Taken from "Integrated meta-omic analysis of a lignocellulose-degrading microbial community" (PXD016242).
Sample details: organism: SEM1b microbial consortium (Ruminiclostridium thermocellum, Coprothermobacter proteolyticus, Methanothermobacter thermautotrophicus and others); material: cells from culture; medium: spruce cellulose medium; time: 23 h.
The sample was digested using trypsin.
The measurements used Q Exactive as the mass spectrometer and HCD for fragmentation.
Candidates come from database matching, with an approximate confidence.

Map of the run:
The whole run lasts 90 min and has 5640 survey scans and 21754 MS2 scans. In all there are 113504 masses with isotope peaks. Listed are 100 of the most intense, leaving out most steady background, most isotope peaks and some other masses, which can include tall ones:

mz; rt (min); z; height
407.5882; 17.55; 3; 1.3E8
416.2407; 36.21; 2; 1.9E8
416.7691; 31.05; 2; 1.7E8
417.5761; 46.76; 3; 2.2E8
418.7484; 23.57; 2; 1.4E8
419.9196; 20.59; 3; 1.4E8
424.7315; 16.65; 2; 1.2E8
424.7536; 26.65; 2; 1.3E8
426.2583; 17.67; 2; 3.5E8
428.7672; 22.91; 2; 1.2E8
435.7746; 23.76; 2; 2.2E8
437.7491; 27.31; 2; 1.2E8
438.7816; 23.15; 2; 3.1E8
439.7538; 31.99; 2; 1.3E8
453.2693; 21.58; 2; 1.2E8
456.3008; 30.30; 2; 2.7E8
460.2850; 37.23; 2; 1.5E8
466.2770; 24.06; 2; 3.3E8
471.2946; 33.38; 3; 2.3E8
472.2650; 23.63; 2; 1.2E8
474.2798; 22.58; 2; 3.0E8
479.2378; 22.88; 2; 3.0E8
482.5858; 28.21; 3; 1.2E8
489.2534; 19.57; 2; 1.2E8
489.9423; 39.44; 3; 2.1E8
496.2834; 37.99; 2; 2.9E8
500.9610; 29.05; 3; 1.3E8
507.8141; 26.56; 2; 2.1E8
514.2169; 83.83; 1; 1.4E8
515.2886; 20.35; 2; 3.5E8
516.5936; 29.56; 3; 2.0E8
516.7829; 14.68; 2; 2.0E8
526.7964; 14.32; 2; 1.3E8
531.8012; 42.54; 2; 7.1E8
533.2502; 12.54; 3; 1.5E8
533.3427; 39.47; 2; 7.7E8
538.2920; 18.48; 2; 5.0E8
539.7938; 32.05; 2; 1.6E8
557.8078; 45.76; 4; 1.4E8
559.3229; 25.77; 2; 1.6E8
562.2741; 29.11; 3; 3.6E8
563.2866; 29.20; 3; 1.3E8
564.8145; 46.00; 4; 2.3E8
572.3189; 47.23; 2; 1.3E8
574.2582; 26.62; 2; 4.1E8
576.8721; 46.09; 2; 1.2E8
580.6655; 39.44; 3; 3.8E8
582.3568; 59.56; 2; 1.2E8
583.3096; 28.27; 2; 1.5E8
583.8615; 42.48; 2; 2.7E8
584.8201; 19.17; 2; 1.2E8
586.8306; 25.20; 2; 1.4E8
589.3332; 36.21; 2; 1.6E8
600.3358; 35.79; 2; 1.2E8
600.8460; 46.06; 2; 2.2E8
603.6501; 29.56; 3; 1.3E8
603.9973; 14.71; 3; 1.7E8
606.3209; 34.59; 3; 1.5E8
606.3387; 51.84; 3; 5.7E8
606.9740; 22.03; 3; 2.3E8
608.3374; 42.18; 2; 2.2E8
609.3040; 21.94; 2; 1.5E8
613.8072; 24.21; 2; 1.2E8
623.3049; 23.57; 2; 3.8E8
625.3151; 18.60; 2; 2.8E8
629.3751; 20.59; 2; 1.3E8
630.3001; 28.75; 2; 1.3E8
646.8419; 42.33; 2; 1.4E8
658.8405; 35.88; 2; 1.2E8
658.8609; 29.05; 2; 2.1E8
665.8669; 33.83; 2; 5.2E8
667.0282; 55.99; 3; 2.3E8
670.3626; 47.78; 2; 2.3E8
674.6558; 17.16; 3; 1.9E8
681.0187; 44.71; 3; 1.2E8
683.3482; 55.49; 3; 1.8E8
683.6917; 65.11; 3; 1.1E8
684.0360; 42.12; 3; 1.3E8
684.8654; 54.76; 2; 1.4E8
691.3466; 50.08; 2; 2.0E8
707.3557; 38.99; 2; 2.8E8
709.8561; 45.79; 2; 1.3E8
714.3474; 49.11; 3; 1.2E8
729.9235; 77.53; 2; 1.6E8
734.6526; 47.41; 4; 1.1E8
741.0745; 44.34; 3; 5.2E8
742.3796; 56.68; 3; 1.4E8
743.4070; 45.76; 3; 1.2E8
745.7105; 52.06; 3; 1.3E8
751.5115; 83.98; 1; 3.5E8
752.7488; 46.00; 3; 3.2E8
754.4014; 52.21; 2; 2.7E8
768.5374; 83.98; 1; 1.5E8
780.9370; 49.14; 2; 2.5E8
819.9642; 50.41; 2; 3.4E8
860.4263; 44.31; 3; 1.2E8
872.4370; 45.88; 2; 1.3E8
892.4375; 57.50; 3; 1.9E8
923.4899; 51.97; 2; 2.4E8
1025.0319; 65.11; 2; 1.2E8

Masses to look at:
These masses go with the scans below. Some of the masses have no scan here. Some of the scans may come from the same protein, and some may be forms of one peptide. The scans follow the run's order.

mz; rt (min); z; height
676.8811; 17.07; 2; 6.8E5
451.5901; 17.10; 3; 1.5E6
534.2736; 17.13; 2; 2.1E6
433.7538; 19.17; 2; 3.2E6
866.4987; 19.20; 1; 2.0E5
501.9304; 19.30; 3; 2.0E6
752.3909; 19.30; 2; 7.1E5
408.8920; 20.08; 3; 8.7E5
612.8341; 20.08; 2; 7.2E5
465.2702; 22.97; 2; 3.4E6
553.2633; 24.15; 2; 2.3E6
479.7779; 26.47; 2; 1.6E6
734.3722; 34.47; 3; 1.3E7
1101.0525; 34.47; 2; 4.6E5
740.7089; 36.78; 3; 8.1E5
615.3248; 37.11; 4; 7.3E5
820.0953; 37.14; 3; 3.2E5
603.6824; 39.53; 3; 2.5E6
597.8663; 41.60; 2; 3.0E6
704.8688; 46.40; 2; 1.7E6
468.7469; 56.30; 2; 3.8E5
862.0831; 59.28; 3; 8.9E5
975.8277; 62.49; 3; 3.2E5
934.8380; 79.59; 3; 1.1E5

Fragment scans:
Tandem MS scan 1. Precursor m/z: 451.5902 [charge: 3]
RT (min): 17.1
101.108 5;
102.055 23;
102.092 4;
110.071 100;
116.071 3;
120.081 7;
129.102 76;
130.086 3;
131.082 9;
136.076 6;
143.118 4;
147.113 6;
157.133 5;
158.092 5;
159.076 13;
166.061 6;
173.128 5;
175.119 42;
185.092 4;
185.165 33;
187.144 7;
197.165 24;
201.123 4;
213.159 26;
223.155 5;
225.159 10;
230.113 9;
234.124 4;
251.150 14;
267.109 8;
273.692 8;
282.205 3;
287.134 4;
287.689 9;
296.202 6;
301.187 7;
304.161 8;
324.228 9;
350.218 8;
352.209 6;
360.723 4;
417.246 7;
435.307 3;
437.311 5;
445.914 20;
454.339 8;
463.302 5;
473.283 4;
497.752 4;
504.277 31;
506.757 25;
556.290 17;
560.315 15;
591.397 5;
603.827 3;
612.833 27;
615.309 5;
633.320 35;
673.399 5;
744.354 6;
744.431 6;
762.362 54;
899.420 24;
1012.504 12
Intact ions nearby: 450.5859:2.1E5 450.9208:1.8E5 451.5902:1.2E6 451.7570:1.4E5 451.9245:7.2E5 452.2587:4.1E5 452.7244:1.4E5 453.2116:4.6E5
Candidate peptides:
* KLVLHEESLER (prob. 0.99)
Peak identities: a1 = 101.108, Imm-E = 102.055, Imm-H = 110.071, y1-NH3 = 158.092, internal SL-CO = 173.128, y1 = 175.119, internal LV-CO = 185.165, internal SL = 201.123, internal LV = 213.159, internal LH-CO = 223.155, b2-NH3 = 225.159, internal LH = 251.150, internal HE = 267.109, y2-NH3 = 287.134, b5-NH3++ = 287.689, b5++ = 296.202, y2 = 304.161, b3-NH3 = 324.228, internal VLH = 350.218, b6-NH3++ = 352.209, b6++ = 360.723, y3 = 417.246, b4-NH3 = 437.311, parent-NH3+++ = 445.914, b4 = 454.339, internal LVLH = 463.302, y8-H2O++ = 497.752, y4 = 504.277, y8++ = 506.757, y9++ = 556.290, b5 = 591.397, y10-H2O++ = 603.827, y10++ = 612.833, y5-H2O = 615.309, y5 = 633.320, y6-H2O = 744.354, y6 = 762.362, y7 = 899.420, y8 = 1012.504

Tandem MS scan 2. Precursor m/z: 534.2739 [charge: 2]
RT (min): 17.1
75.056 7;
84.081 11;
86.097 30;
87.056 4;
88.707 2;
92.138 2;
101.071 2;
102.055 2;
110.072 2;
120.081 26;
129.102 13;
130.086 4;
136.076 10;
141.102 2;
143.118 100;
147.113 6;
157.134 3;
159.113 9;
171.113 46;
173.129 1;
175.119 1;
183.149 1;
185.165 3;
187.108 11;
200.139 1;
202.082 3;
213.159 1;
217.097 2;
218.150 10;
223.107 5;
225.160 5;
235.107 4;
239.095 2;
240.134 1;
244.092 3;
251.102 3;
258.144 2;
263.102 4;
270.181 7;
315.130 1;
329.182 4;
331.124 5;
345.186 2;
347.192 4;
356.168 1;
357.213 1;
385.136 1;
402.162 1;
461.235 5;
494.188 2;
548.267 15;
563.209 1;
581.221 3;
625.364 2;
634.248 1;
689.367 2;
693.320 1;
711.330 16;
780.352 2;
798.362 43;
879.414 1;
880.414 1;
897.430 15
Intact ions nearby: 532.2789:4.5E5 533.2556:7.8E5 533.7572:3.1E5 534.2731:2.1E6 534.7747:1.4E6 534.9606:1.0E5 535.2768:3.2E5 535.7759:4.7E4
Candidate peptides:
* GIVSYSNEAK (prob. 0.99)
Peak identities: Imm-K-NH3 = 84.081, Imm-L/I = 86.097, Imm-N = 87.056, Imm-E = 102.055, y1-H2O = 129.102, y1-NH3 = 130.086, Imm-Y = 136.076, a2 = 143.118, y1 = 147.113, internal VS-CO = 159.113, b2 = 171.113, internal IV-CO = 185.165, internal VS = 187.108, y2-H2O = 200.139, internal SN = 202.082, internal IV = 213.159, y2 = 218.150, internal SY-CO = 223.107, internal NE = 244.092, internal SY = 251.102, b3 = 270.181, internal NEA = 315.130, y3-H2O = 329.182, internal SNE = 331.124, y3 = 347.192, y6++ = 356.168, b4 = 357.213, internal SNEA = 402.162, y4 = 461.235, internal YSNE = 494.188, y5 = 548.267, y6-H2O = 693.320, y6 = 711.330, y7-H2O = 780.352, y7 = 798.362, y8-H2O = 879.414, y8-H2O iso1 = 880.414, y8 = 897.430

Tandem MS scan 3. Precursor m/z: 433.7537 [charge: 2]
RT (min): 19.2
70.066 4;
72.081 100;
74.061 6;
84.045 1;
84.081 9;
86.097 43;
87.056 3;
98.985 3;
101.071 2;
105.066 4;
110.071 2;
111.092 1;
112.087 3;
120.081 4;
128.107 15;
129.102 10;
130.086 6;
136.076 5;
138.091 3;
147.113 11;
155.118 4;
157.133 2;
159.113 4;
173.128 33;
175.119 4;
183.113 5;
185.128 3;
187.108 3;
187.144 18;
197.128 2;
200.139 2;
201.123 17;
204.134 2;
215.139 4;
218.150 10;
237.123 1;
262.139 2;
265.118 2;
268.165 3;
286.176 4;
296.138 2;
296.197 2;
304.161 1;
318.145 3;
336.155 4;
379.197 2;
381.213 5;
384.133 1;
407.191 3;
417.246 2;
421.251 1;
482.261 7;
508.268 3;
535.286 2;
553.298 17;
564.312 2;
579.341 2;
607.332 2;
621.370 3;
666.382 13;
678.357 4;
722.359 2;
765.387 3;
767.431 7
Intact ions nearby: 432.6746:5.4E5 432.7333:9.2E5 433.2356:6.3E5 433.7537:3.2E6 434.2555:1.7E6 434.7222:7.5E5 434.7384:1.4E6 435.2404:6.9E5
Candidate peptides:
* VTIATYAK (prob. 0.99)
Peak identities: Imm-V = 72.081, Imm-T = 74.061, Imm-K-NH3 = 84.081, Imm-L/I = 86.097, y1-H2O = 129.102, y1-NH3 = 130.086, Imm-Y = 136.076, y1 = 147.113, internal IA-CO = 157.133, a2 = 173.128, b2-H2O = 183.113, internal IA = 185.128, internal TI-CO = 187.144, internal TI-H2O = 197.128, y2-H2O = 200.139, b2 = 201.123, internal TI = 215.139, y2 = 218.150, internal TY-CO = 237.123, internal TY = 265.118, internal TIA-H2O = 268.165, internal TIA = 286.176, b3-H2O = 296.197, internal ATY-H2O = 318.145, internal ATY = 336.155, y3 = 381.213, internal ATYA = 407.191, y4 = 482.261, y5-H2O = 535.286, y5 = 553.298, y6 = 666.382, y7 = 767.431
Further peaks fit a co-eluting peptide: VSNFIER, 2+, precursor 432.73. Ions: y1 = 175.119, b2 = 187.108, y2 = 304.161, y3 = 417.246, y4 = 564.312, y5 = 678.357, y6 = 765.387

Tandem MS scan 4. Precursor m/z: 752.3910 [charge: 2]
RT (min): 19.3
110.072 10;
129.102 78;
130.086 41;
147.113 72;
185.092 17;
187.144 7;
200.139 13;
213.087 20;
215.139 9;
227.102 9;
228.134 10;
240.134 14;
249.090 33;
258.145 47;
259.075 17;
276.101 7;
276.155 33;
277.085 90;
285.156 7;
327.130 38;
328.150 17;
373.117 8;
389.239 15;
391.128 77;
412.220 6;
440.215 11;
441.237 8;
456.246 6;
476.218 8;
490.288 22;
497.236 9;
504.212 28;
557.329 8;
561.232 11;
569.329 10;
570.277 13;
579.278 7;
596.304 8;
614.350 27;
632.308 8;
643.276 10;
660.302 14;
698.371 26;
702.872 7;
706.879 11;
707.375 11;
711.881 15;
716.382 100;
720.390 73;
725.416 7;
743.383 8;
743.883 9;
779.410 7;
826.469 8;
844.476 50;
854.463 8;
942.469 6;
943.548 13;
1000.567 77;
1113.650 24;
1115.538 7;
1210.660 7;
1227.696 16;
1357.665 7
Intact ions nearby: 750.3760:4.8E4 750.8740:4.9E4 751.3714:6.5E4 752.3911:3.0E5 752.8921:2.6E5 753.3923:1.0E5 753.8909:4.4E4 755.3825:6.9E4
Candidate peptides:
* M(ox)ENLGVKPETLEK (prob. 0.99)
Peak identities: y1-H2O = 129.102, y1-NH3 = 130.086, y1 = 147.113, internal TL-CO = 187.144, internal NL-CO = 200.139, b2-CH4SO = 213.087, internal TL = 215.139, internal PE = 227.102, internal NL = 228.134, a2 = 249.090, y2-H2O = 258.145, b2-H2O = 259.075, y2 = 276.155, b2 = 277.085, internal NLG = 285.156, b3-CH4SO = 327.130, internal PET = 328.150, b3-H2O = 373.117, y3 = 389.239, b3 = 391.128, b4-CH4SO = 440.215, internal PETL = 441.237, internal KPET = 456.246, a4 = 476.218, y4 = 490.288, b5-CH4SO = 497.236, b4 = 504.212, y10++ = 557.329, b5 = 561.232, internal PETLE = 570.277, b6-CH4SO = 596.304, y11++ = 614.350, a6 = 632.308, b6-NH3 = 643.276, b6 = 660.302, y6-H2O = 698.371, y6 = 716.382, parent-CH4SO++ = 720.390, parent-H2O++ = 743.383, parent-NH3++ = 743.883, y7-H2O = 826.469, y7 = 844.476, y8 = 943.548, y9 = 1000.567, y10 = 1113.650, b10 = 1115.538, y11-NH3 = 1210.660, y11 = 1227.696, b12 = 1357.665

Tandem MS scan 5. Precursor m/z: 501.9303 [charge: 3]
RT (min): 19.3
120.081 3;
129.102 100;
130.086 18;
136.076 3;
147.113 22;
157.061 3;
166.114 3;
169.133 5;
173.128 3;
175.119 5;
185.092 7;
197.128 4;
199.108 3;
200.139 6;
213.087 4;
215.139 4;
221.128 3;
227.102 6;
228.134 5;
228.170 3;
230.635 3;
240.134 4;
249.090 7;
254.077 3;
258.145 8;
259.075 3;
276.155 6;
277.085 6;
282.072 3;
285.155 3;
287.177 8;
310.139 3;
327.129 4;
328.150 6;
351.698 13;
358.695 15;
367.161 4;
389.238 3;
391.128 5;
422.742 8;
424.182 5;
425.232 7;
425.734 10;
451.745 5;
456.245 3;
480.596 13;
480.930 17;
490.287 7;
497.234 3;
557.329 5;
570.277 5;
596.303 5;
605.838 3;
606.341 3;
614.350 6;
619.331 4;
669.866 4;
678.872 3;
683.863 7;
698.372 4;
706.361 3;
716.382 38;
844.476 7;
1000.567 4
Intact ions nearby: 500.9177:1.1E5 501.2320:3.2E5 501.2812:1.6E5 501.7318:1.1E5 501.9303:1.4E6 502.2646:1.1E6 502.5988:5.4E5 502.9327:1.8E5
The same neutral mass as scan 4, in a different charge state and at about the same time. Recurring here: scan 4's y2, y3, y4, y6, y7, y9, y10++ and y11++.
Candidate peptides:
* M(ox)ENLGVKPETLEK (prob. 0.99)
Peak identities: y1-H2O = 129.102, y1-NH3 = 130.086, y1 = 147.113, b2-CH4SO = 213.087, a2 = 249.090, y2-H2O = 258.145, b2-H2O = 259.075, y2 = 276.155, b2 = 277.085, internal NLG = 285.155, internal PET-H2O = 310.139, b3-CH4SO = 327.129, internal PET = 328.150, y6++ = 358.695, y3 = 389.238, b3 = 391.128, y7++ = 422.742, internal KPET = 456.245, parent-CH4SO+++ = 480.596, parent-CH4SO+++ iso1 = 480.930, y4 = 490.287, b5-CH4SO = 497.234, y10++ = 557.329, internal PETLE = 570.277, b6-CH4SO = 596.303, y11-NH3++ = 605.838, y11-NH3++ iso1 = 606.341, y11++ = 614.350, y5 = 619.331, y12-H2O++ = 669.866, y12++ = 678.872, y6-H2O = 698.372, y6 = 716.382, y7 = 844.476, y9 = 1000.567

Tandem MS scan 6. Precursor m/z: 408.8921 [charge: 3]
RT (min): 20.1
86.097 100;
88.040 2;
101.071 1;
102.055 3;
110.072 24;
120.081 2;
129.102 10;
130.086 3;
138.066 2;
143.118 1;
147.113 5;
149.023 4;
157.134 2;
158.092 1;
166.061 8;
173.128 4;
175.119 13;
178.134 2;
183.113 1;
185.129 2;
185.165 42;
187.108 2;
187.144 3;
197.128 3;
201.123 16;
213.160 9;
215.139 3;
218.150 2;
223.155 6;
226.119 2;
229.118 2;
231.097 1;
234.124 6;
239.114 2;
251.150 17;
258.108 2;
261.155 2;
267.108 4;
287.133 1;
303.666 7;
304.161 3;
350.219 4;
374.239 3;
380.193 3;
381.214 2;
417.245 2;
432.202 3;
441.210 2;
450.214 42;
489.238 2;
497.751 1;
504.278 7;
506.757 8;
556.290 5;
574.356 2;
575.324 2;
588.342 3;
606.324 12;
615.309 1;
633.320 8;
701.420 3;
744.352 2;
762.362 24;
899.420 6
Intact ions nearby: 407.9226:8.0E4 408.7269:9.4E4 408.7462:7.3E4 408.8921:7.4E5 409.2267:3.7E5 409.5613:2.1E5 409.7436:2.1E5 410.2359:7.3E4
Against scan 1, this peptide measures about 128.09 Da lighter. The peaks in common include that scan's y2, y3, y4, y5, y6, y7, y8++ and y9++.
Candidate peptides:
* LVLHEESLER (prob. 0.99)
Peak identities: Imm-L/I = 86.097, Imm-E = 102.055, Imm-H = 110.072, y1-NH3 = 158.092, internal SL-CO = 173.128, y1 = 175.119, internal SL-H2O = 183.113, a2 = 185.165, internal SL = 201.123, b2 = 213.160, internal LH-CO = 223.155, internal HE-CO = 239.114, internal LH = 251.150, internal HE = 267.108, y2-NH3 = 287.133, y2 = 304.161, internal VLH = 350.219, internal LHE = 380.193, y3 = 417.245, y7-H2O++ = 441.210, y7++ = 450.214, y8-H2O++ = 497.751, y4 = 504.278, y8++ = 506.757, y9++ = 556.290, y5-H2O = 615.309, y5 = 633.320, y6-H2O = 744.352, y6 = 762.362, y7 = 899.420

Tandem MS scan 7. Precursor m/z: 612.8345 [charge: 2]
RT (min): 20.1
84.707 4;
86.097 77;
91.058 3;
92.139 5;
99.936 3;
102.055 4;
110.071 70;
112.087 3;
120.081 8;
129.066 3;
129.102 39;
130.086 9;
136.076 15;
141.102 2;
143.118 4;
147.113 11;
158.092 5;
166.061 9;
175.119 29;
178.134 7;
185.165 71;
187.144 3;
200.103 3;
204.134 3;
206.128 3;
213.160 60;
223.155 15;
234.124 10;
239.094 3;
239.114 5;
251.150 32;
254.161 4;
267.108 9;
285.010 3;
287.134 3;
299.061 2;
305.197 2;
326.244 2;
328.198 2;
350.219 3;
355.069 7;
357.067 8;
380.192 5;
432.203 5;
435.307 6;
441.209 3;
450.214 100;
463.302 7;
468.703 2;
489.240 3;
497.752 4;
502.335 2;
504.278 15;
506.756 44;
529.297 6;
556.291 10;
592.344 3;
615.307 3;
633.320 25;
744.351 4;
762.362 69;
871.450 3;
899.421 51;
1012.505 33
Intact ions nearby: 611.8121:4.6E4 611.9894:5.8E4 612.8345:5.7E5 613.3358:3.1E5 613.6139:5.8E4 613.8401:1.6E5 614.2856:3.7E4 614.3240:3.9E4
The same neutral mass as scan 6, at another charge and at about the same time. Shared peaks include scan 6's y1, y4, y5, y6, y7, y7++, y8++ and y9++.
Candidate peptides:
* LVLHEESLER (prob. 0.99)
Peak identities: Imm-L/I = 86.097, Imm-E = 102.055, Imm-H = 110.071, Imm-R-NH3 = 112.087, y1-NH3 = 158.092, y1 = 175.119, a2 = 185.165, b2 = 213.160, internal LH-CO = 223.155, internal HE-CO = 239.114, internal LH = 251.150, internal HE = 267.108, y2-NH3 = 287.134, b3 = 326.244, internal VLH = 350.219, internal LHE = 380.192, a4 = 435.307, y7-H2O++ = 441.209, y7++ = 450.214, b4 = 463.302, y8-H2O++ = 497.752, y4 = 504.278, y8++ = 506.756, y9++ = 556.291, b5 = 592.344, y5-H2O = 615.307, y5 = 633.320, y6-H2O = 744.351, y6 = 762.362, y7 = 899.421, y8 = 1012.505

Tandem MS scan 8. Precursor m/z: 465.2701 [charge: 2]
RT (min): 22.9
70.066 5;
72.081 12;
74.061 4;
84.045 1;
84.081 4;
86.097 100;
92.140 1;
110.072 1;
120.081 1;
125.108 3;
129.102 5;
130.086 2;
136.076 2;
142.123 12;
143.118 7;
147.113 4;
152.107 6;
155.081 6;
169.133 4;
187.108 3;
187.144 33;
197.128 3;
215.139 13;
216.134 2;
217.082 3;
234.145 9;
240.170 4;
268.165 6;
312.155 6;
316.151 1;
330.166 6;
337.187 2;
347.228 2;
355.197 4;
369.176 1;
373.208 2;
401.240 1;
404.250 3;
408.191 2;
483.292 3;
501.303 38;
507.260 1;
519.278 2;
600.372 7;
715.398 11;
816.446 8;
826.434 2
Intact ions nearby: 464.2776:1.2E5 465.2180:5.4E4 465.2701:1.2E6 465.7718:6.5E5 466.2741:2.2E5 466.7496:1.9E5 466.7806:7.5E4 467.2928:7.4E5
Candidate peptides:
* LTDVPGISK (prob. 0.99)
Peak identities: Imm-P = 70.066, Imm-V = 72.081, Imm-T = 74.061, Imm-K-NH3 = 84.081, Imm-L/I = 86.097, y1-H2O = 129.102, y1-NH3 = 130.086, y1 = 147.113, internal PG = 155.081, a2 = 187.144, b2-H2O = 197.128, b2 = 215.139, y2-H2O = 216.134, internal TD = 217.082, y2 = 234.145, internal PGI = 268.165, b3-H2O = 312.155, internal TDV = 316.151, b3 = 330.166, y3 = 347.228, internal PGIS = 355.197, internal DVPG = 369.176, y4 = 404.250, y5-H2O = 483.292, y5 = 501.303, y6 = 600.372, y7 = 715.398, y8 = 816.446

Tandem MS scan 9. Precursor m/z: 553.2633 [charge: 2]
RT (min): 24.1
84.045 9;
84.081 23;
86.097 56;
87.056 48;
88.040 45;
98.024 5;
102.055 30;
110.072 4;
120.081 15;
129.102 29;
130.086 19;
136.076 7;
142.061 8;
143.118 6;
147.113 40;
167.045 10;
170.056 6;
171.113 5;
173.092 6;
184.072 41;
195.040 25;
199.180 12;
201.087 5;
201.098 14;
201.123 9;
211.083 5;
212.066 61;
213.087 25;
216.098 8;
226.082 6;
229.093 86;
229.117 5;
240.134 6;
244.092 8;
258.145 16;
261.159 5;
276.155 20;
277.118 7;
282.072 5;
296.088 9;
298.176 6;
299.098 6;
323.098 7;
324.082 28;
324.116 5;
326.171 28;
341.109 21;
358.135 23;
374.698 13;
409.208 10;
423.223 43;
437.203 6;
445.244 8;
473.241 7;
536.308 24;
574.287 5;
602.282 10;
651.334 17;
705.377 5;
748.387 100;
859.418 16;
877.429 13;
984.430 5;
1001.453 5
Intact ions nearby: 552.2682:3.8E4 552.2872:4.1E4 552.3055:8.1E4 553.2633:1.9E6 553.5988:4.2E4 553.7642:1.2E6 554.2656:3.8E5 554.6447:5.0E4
Candidate peptides:
* NNEPEIFDK (prob. 0.95)
Peak identities: Imm-E-H2O = 84.045, Imm-K-NH3 = 84.081, Imm-L/I = 86.097, a1 = 87.056, Imm-D = 88.040, Imm-E = 102.055, Imm-F = 120.081, y1-H2O = 129.102, y1-NH3 = 130.086, y1 = 147.113, a2 = 201.098, b2-H2O = 211.083, b2-NH3 = 212.066, internal NE-CO = 216.098, internal NE-H2O = 226.082, b2 = 229.093, internal NE = 244.092, internal IF = 261.159, y5++ = 326.171, b3-NH3 = 341.109, b3 = 358.135, y6++ = 374.698, y3 = 409.208, internal PEIFD = 602.282, y5 = 651.334, y6 = 748.387, y7-H2O = 859.418, y7 = 877.429

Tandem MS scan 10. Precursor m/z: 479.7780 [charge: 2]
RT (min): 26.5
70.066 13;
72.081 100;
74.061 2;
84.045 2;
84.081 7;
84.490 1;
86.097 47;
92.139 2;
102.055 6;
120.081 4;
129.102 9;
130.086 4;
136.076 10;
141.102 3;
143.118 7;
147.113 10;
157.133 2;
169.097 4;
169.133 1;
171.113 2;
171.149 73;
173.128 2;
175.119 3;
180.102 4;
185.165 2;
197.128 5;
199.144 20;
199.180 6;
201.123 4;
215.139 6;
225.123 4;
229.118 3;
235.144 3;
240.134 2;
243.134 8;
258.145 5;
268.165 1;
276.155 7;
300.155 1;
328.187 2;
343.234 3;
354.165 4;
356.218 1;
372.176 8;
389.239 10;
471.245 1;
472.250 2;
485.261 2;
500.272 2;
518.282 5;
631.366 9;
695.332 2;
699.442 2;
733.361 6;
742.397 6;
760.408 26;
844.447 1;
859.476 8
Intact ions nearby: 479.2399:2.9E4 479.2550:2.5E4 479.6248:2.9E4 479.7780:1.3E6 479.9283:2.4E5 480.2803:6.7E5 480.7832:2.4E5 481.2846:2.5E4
Candidate peptides:
* VVEIELEK (prob. 0.99)
Peak identities: Imm-V = 72.081, Imm-E-H2O = 84.045, Imm-K-NH3 = 84.081, Imm-L/I = 86.097, Imm-E = 102.055, y1-H2O = 129.102, y1-NH3 = 130.086, y1 = 147.113, a2 = 171.149, b2 = 199.144, internal VE-CO = 201.123, internal EI-CO = 215.139, internal EI-H2O = 225.123, internal VE = 229.118, internal EI = 243.134, y2-H2O = 258.145, y2 = 276.155, b3 = 328.187, internal EIE-H2O = 354.165, internal IEL = 356.218, internal EIE = 372.176, y3 = 389.239, internal VEIE = 471.245, internal EIEL = 485.261, y4-H2O = 500.272, y4 = 518.282, y5 = 631.366, y6-H2O = 742.397, y6 = 760.408, y7 = 859.476

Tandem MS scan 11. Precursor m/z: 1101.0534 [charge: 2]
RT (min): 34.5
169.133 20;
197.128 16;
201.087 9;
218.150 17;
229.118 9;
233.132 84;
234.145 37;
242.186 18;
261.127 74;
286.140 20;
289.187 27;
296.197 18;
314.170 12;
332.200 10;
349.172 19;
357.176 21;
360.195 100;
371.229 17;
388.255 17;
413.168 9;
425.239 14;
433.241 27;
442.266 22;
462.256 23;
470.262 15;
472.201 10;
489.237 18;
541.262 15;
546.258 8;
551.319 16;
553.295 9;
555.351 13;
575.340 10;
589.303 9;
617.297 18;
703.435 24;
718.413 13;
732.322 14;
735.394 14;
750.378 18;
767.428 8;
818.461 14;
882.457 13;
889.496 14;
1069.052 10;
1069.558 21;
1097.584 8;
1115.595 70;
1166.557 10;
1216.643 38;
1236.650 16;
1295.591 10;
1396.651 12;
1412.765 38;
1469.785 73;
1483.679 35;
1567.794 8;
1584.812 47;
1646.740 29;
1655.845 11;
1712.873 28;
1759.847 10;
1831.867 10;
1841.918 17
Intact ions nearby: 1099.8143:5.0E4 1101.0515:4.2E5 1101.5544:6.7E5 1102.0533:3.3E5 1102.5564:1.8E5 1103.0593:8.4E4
Candidate peptides:
* LKEALYSTEDEELEYVAAK (prob. 0.99)
Peak identities: y2 = 218.150, b2 = 242.186, y3 = 289.187, b3 = 371.229, y4 = 388.255, b4-NH3 = 425.239, b4 = 442.266, y5 = 551.319, b5 = 555.351, b6 = 718.413, y10 = 1166.557, y11 = 1295.591, y12 = 1396.651, y13 = 1483.679, y14 = 1646.740

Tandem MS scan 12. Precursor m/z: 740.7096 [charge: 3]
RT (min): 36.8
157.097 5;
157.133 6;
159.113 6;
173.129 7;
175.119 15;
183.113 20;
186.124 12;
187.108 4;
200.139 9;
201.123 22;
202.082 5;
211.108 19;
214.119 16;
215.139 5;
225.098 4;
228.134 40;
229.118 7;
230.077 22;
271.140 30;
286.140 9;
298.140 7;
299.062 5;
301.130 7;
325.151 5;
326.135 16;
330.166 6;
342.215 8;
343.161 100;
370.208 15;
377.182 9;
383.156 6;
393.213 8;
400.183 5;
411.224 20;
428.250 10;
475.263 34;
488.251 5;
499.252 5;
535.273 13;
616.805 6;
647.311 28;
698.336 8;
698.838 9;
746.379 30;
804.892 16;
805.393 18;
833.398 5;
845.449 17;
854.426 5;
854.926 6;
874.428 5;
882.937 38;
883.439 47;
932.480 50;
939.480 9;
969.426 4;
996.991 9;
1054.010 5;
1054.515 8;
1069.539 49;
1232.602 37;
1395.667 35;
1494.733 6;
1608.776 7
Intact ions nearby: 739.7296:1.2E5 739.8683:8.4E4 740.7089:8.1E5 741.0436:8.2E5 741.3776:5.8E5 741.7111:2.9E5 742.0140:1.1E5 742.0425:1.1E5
Candidate peptides:
* LNDIGVNVYYHSVVGDNSVR (prob. 0.99)
Peak identities: internal GV = 157.097, internal SV-CO = 159.113, y1 = 175.119, internal VN-CO = 186.124, internal SV = 187.108, a2 = 200.139, internal DI-CO = 201.123, internal NS = 202.082, b2-NH3 = 211.108, internal VN = 214.119, internal HS = 225.098, b2 = 228.134, internal DI = 229.118, internal ND = 230.077, internal GVN = 271.140, internal DIG = 286.140, internal YH = 301.130, b3-H2O = 325.151, b3-NH3 = 326.135, b3 = 343.161, internal GVNV = 370.208, internal NVY = 377.182, internal NDIG = 400.183, y4 = 475.263, y10++ = 535.273, y11++ = 616.805, y6 = 647.311, y12++ = 698.336, y12++ iso1 = 698.838, y7 = 746.379, y14++ = 804.892, y14++ iso1 = 805.393, y8 = 845.449, y15++ = 854.426, y15++ iso1 = 854.926, y16-NH3++ = 874.428, y16++ = 882.937, y16++ iso1 = 883.439, y9 = 932.480, y17++ = 939.480, y18++ = 996.991, y19++ = 1054.010, y19++ iso1 = 1054.515, y10 = 1069.539, y11 = 1232.602, y12 = 1395.667, y13 = 1494.733, y14 = 1608.776

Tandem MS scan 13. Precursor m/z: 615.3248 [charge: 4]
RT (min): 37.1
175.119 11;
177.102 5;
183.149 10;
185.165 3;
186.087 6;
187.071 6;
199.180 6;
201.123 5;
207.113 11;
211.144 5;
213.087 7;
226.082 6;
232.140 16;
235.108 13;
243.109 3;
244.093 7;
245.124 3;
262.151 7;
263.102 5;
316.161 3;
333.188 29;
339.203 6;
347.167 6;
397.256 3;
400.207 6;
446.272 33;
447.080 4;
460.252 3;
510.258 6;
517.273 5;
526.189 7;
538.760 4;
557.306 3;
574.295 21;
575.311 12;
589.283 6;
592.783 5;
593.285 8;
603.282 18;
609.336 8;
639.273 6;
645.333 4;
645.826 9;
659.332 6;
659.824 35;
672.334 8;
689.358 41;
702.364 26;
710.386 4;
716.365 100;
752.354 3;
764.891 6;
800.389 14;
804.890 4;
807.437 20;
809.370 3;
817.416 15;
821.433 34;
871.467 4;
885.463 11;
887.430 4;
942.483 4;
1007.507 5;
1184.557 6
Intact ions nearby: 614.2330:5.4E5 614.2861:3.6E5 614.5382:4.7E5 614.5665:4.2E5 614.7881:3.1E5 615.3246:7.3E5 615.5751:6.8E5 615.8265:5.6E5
Candidate peptides:
* ARTEEEGFREILPLQNEIASR (prob. 0.99)
Peak identities: y1 = 175.119, internal LP-CO = 183.149, internal EG = 187.071, internal LP = 211.144, internal NE-H2O = 226.082, internal QN = 243.109, internal NE = 244.093, y2-NH3 = 245.124, y2 = 262.151, y3-NH3 = 316.161, y3 = 333.188, internal PLQ = 339.203, y7-H2O++ = 400.207, y4 = 446.272, b13+++ = 510.258, b9++ = 538.760, y5-H2O = 557.306, y5 = 575.311, b10++ = 603.282, b11++ = 659.824, y6-NH3 = 672.334, y6 = 689.358, b12++ = 716.365, b13++ = 764.891, y7-NH3 = 800.389, y7 = 817.416, b14++ = 821.433, b15++ = 885.463, b16++ = 942.483

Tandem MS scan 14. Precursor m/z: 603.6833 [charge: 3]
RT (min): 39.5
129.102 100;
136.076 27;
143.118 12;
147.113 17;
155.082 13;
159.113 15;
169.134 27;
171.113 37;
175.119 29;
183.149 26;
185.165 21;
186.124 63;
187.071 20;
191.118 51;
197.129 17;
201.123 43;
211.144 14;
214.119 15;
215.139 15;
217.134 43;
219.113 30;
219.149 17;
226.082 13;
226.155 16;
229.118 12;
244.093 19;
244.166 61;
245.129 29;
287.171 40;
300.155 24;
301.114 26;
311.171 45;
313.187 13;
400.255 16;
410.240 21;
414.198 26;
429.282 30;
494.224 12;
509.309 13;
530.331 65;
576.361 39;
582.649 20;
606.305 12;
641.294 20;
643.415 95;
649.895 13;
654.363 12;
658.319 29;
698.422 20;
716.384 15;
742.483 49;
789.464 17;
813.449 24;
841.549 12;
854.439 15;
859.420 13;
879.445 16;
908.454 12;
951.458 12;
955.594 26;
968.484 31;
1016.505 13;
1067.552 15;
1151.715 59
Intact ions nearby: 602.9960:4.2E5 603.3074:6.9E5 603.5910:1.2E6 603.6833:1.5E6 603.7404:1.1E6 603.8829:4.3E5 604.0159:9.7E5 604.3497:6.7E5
Candidate peptides:
* LGENPFPVNVVITGKPK (prob. 0.99)
Peak identities: y1-H2O = 129.102, a2 = 143.118, y1 = 147.113, internal PV-CO = 169.134, b2 = 171.113, internal GK = 186.124, internal GE = 187.071, internal PV = 197.129, internal VN = 214.119, internal IT = 215.139, internal PF-CO = 217.134, internal EN-H2O = 226.082, y2-H2O = 226.155, internal EN = 244.093, y2 = 244.166, internal PF = 245.129, internal TGK = 287.171, b3 = 300.155, internal GEN = 301.114, internal PVN = 311.171, internal VNV = 313.187, internal ITGK = 400.255, internal PVNV = 410.240, b4 = 414.198, y4 = 429.282, b5-NH3 = 494.224, internal PVNVV = 509.309, y5 = 530.331, y11++ = 576.361, b6-NH3 = 641.294, y6 = 643.415, y12++ = 649.895, internal PFPVNV = 654.363, b6 = 658.319, y13++ = 698.422, y7 = 742.483, y8 = 841.549, b8 = 854.439, b9-NH3 = 951.458, y9 = 955.594, b9 = 968.484, b10 = 1067.552, y11 = 1151.715

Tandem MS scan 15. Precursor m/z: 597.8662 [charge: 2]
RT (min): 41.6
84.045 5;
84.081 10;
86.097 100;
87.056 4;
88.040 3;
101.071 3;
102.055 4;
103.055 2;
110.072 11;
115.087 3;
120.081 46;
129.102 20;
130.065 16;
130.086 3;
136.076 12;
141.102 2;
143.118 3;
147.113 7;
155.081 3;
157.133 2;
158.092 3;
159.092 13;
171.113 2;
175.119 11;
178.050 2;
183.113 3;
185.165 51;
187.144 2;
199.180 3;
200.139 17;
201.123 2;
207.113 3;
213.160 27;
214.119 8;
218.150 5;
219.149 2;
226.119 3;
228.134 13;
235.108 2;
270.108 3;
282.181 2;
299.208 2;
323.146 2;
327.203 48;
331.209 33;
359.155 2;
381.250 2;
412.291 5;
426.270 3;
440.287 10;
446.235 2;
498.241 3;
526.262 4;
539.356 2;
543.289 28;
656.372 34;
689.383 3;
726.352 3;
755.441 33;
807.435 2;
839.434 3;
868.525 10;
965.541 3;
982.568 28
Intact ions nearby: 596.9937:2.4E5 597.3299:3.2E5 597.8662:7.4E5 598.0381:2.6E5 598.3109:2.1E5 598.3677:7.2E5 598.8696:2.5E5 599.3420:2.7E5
Candidate peptides:
* IVNLVLPDGVR (prob. 0.99)
Peak identities: Imm-L/I = 86.097, Imm-N = 87.056, Imm-D = 88.040, y1-NH3 = 158.092, y1 = 175.119, a2 = 185.165, internal NL-CO = 200.139, b2 = 213.160, internal VN = 214.119, internal NL = 228.134, internal PDG = 270.108, a3 = 299.208, b3 = 327.203, y3 = 331.209, a4 = 412.291, internal VNLV = 426.270, b4 = 440.287, y4 = 446.235, y5-NH3 = 526.262, b5 = 539.356, y5 = 543.289, y6 = 656.372, y7 = 755.441, y8 = 868.525, y9-NH3 = 965.541, y9 = 982.568

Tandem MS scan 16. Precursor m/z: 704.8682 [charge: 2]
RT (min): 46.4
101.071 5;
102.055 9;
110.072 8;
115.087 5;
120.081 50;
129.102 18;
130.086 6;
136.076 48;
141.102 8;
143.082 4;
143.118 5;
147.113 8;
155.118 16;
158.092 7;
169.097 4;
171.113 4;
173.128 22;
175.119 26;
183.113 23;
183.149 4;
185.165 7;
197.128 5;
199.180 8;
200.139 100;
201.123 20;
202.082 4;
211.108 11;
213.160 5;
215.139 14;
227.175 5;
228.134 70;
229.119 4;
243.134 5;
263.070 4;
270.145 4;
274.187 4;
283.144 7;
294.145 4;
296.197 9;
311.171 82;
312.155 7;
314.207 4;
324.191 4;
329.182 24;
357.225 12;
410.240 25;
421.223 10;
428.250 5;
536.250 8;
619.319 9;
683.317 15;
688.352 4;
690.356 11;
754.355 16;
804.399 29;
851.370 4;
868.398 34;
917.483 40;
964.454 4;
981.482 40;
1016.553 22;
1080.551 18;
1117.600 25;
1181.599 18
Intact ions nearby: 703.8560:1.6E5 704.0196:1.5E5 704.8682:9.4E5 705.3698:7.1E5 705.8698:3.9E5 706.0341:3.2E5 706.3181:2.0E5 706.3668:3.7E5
Candidate peptides:
* NLTVLNAFDM(ox)VR (prob. 0.99)
Peak identities: Imm-F = 120.081, y1-NH3 = 158.092, internal TV-CO = 173.128, y1 = 175.119, internal TV-H2O = 183.113, internal VL-CO = 185.165, internal LT-H2O = 197.128, a2 = 200.139, internal TV = 201.123, b2-NH3 = 211.108, internal VL = 213.160, internal LT = 215.139, b2 = 228.134, internal DM(ox) = 263.070, y2 = 274.187, internal LTV-H2O = 296.197, b3-H2O = 311.171, b3-NH3 = 312.155, internal LTV = 314.207, b3 = 329.182, y3-CH4SO = 357.225, b4-H2O = 410.240, y3 = 421.223, b4 = 428.250, y4 = 536.250, y5-CH4SO = 619.319, y5 = 683.317, y6-CH4SO = 690.356, y6 = 754.355, y7-CH4SO = 804.399, y7-NH3 = 851.370, y7 = 868.398, y8-CH4SO = 917.483, y8-NH3 = 964.454, y8 = 981.482, y9-CH4SO = 1016.553, y9 = 1080.551, y10-CH4SO = 1117.600, y10 = 1181.599

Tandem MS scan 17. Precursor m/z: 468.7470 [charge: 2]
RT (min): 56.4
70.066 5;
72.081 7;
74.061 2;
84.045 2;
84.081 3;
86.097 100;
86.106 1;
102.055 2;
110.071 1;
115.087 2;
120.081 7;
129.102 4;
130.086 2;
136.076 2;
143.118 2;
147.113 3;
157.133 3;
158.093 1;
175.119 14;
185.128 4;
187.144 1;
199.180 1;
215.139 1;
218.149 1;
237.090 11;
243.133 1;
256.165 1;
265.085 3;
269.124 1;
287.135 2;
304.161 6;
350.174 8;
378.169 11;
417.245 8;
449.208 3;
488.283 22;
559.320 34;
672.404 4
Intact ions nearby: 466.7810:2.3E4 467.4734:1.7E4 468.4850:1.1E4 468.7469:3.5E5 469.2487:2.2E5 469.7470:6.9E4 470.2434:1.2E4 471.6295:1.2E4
Candidate peptides:
* C(triox)LLAALER (prob. 0.85)
Peak identities: Imm-E-H2O = 84.045, Imm-L/I = 86.097, Imm-E = 102.055, internal LA-CO = 157.133, y1-NH3 = 158.093, y1 = 175.119, internal LA = 185.128, internal LE-CO = 215.139, a2 = 237.090, internal LE = 243.133, internal LAA = 256.165, b2 = 265.085, y2-NH3 = 287.135, y2 = 304.161, a3 = 350.174, b3 = 378.169, y3 = 417.245, b4 = 449.208, y4 = 488.283, y5 = 559.320, y6 = 672.404

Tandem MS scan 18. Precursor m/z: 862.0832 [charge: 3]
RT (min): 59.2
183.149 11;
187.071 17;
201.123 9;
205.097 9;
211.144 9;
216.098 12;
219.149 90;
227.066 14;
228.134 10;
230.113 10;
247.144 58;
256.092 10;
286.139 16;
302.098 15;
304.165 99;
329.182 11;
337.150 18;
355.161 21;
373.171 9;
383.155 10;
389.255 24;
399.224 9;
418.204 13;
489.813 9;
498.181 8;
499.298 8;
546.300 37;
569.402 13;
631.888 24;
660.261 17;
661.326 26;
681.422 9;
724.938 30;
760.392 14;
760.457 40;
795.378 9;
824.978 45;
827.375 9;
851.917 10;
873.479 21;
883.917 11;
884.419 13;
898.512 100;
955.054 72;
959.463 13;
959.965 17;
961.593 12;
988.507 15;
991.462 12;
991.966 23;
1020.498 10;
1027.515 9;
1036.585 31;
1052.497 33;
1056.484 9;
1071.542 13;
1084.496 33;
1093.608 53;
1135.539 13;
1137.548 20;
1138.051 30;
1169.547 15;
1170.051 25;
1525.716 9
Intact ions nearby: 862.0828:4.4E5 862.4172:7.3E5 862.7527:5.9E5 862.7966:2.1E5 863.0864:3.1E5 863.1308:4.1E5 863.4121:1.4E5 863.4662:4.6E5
Candidate peptides:
* VFGIGESQLEEM(ox)IM(ox)DLVDKQDR (prob. 0.99)
Peak identities: a2 = 219.149, internal GIG = 228.134, b2 = 247.144, b3 = 304.165, internal SQL = 329.182, y3 = 418.204, y4 = 546.300, y5 = 661.326, y6 = 760.392, y13-CH4SO++ = 795.378, y13++ = 827.375, y14-CH4SO++ = 851.917, y7 = 873.479, y14++ = 883.917, y14++ iso1 = 884.419, y16-CH4SO++ = 959.463, y16-CH4SO++ iso1 = 959.965, y8 = 988.507, y16++ = 991.462, y16++ iso1 = 991.966, y18-CH4SO++ = 1052.497, y9-CH4SO = 1071.542, y18++ = 1084.496, y9 = 1135.539, y20-CH4SO++ = 1137.548, y20-CH4SO++ iso1 = 1138.051, y20++ = 1169.547, y20++ iso1 = 1170.051

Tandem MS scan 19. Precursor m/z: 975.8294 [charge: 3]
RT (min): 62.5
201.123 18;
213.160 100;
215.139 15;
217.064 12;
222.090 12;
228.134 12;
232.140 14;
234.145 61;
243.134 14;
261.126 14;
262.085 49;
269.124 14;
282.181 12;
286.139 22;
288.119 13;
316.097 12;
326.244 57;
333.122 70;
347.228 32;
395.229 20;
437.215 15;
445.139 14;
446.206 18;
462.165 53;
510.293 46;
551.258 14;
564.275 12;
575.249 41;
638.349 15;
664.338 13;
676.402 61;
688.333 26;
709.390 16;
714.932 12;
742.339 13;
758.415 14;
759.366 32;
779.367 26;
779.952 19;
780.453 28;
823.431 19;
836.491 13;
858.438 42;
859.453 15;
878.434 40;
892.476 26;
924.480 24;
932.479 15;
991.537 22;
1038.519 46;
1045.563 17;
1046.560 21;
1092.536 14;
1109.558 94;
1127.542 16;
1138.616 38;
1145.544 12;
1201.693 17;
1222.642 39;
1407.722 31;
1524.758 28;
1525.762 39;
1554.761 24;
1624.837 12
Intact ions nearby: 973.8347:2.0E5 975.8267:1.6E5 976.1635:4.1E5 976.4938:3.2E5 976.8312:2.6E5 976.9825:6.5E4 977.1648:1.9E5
Candidate peptides:
* M(ox)NAEILAVGTELLM(ox)GQIANTNAQYISK (prob. 0.99)
Peak identities: internal IS = 201.123, internal EI-CO = 215.139, internal AVG = 228.134, y2 = 234.145, internal EI = 243.134, internal LM(ox) = 261.126, b2 = 262.085, b3-CH4SO = 269.124, internal GTE = 288.119, b3-NH3 = 316.097, b3 = 333.122, y3 = 347.228, b4-NH3 = 445.139, internal LM(ox)GQ = 446.206, b4 = 462.165, y4 = 510.293, b5 = 575.249, y5 = 638.349, b6 = 688.333, y6 = 709.390, b7-NH3 = 742.339, b7 = 759.366, y7 = 823.431, b8 = 858.438, y8 = 924.480, y9 = 1038.519, y10-NH3 = 1092.536, y10 = 1109.558, b11-H2O = 1127.542, b11 = 1145.544, y11 = 1222.642, y13 = 1407.722, y14 = 1554.761

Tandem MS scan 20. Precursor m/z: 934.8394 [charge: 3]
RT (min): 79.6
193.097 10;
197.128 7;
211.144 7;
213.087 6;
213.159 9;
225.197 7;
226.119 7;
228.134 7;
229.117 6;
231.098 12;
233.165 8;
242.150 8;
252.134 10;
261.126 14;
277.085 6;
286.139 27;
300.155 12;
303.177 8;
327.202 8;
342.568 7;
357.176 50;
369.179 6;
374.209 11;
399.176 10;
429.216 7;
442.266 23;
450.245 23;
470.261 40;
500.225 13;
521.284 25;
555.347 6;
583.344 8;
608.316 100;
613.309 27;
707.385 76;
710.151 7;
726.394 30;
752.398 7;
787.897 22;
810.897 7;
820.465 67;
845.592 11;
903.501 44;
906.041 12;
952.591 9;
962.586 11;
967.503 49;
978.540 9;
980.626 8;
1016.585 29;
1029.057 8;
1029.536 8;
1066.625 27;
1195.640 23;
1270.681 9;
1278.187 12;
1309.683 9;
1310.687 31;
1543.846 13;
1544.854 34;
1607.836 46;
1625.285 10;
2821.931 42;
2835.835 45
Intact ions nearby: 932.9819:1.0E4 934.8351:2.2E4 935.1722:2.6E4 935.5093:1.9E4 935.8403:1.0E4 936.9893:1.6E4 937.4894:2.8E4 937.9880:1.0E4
Candidate peptides:
* AIDGLITNFHLPESTLLM(ox)LVSAFAGR (prob. 0.99)
Peak identities: internal LP = 211.144, internal LV = 213.159, internal ID = 229.117, internal LM(ox) = 261.126, internal IDG = 286.139, b3 = 300.155, y3 = 303.177, b4 = 357.176, internal LLM(ox) = 374.209, internal NFH = 399.176, a5 = 442.266, y4 = 450.245, b5 = 470.261, internal TNFH = 500.225, y5 = 521.284, a6 = 555.347, b6 = 583.344, y6 = 608.316, y7 = 707.385, y8 = 820.465, y9-CH4SO = 903.501, y9 = 967.503, y10-CH4SO = 1016.585, b11 = 1195.640, y24++ = 1309.683, y15-CH4SO = 1543.846, y15 = 1607.836

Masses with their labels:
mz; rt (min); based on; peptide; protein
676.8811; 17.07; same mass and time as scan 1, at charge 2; KLVLHEESLER; cinA
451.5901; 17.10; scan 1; KLVLHEESLER; cinA
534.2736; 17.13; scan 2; GIVSYSNEAK; cinA
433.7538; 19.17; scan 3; VTIATYAK; cinA
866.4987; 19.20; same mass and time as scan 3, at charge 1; VTIATYAK; cinA
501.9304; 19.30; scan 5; M(ox)ENLGVKPETLEK; cinA
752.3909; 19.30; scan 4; M(ox)ENLGVKPETLEK; cinA
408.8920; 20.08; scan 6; LVLHEESLER; cinA
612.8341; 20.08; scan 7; LVLHEESLER; cinA
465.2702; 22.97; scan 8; LTDVPGISK; cinA
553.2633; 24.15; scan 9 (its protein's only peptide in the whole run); NNEPEIFDK; xylB1 (rests on one peptide)
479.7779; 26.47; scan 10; VVEIELEK; YbbR family protein (A3DEL8)
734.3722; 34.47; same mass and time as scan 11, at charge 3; LKEALYSTEDEELEYVAAK; cinA
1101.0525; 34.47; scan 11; LKEALYSTEDEELEYVAAK; cinA
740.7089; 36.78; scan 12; LNDIGVNVYYHSVVGDNSVR; cinA
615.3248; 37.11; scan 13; ARTEEEGFREILPLQNEIASR; cinA
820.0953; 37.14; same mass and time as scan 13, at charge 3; ARTEEEGFREILPLQNEIASR; cinA
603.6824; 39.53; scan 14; LGENPFPVNVVITGKPK; YbbR family protein (A3DEL8)
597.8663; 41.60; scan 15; IVNLVLPDGVR; YbbR family protein (A3DEL8)
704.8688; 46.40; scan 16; NLTVLNAFDM(ox)VR; cinA
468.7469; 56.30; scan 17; C(triox)LLAALER; cinA
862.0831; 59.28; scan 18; VFGIGESQLEEM(ox)IM(ox)DLVDKQDR; cinA
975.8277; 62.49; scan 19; M(ox)NAEILAVGTELLM(ox)GQIANTNAQYISK; cinA
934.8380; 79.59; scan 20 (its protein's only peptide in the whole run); AIDGLITNFHLPESTLLM(ox)LVSAFAGR; queA (rests on one peptide)

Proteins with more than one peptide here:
- Scans 1, 2, 3, 4, 5, 6, 7, 8, 11, 12, 13, 16, 17, 18 and 19: 13 peptides of Putative competence-damage inducible protein (cinA, A3DEA5, Acetivibrio thermocellus). These scans cover residues 1-27, 29-48, 52-59, 88-98, 183-212, 224-263, 287-295, 300-322 and 394-405 of its 413 residues.
- Scans 10, 14 and 15: 3 peptides of YbbR family protein (Cthe_1165, A3DEL8, Acetivibrio thermocellus). These scans cover residues 122-146 and 282-292 of its 403 residues.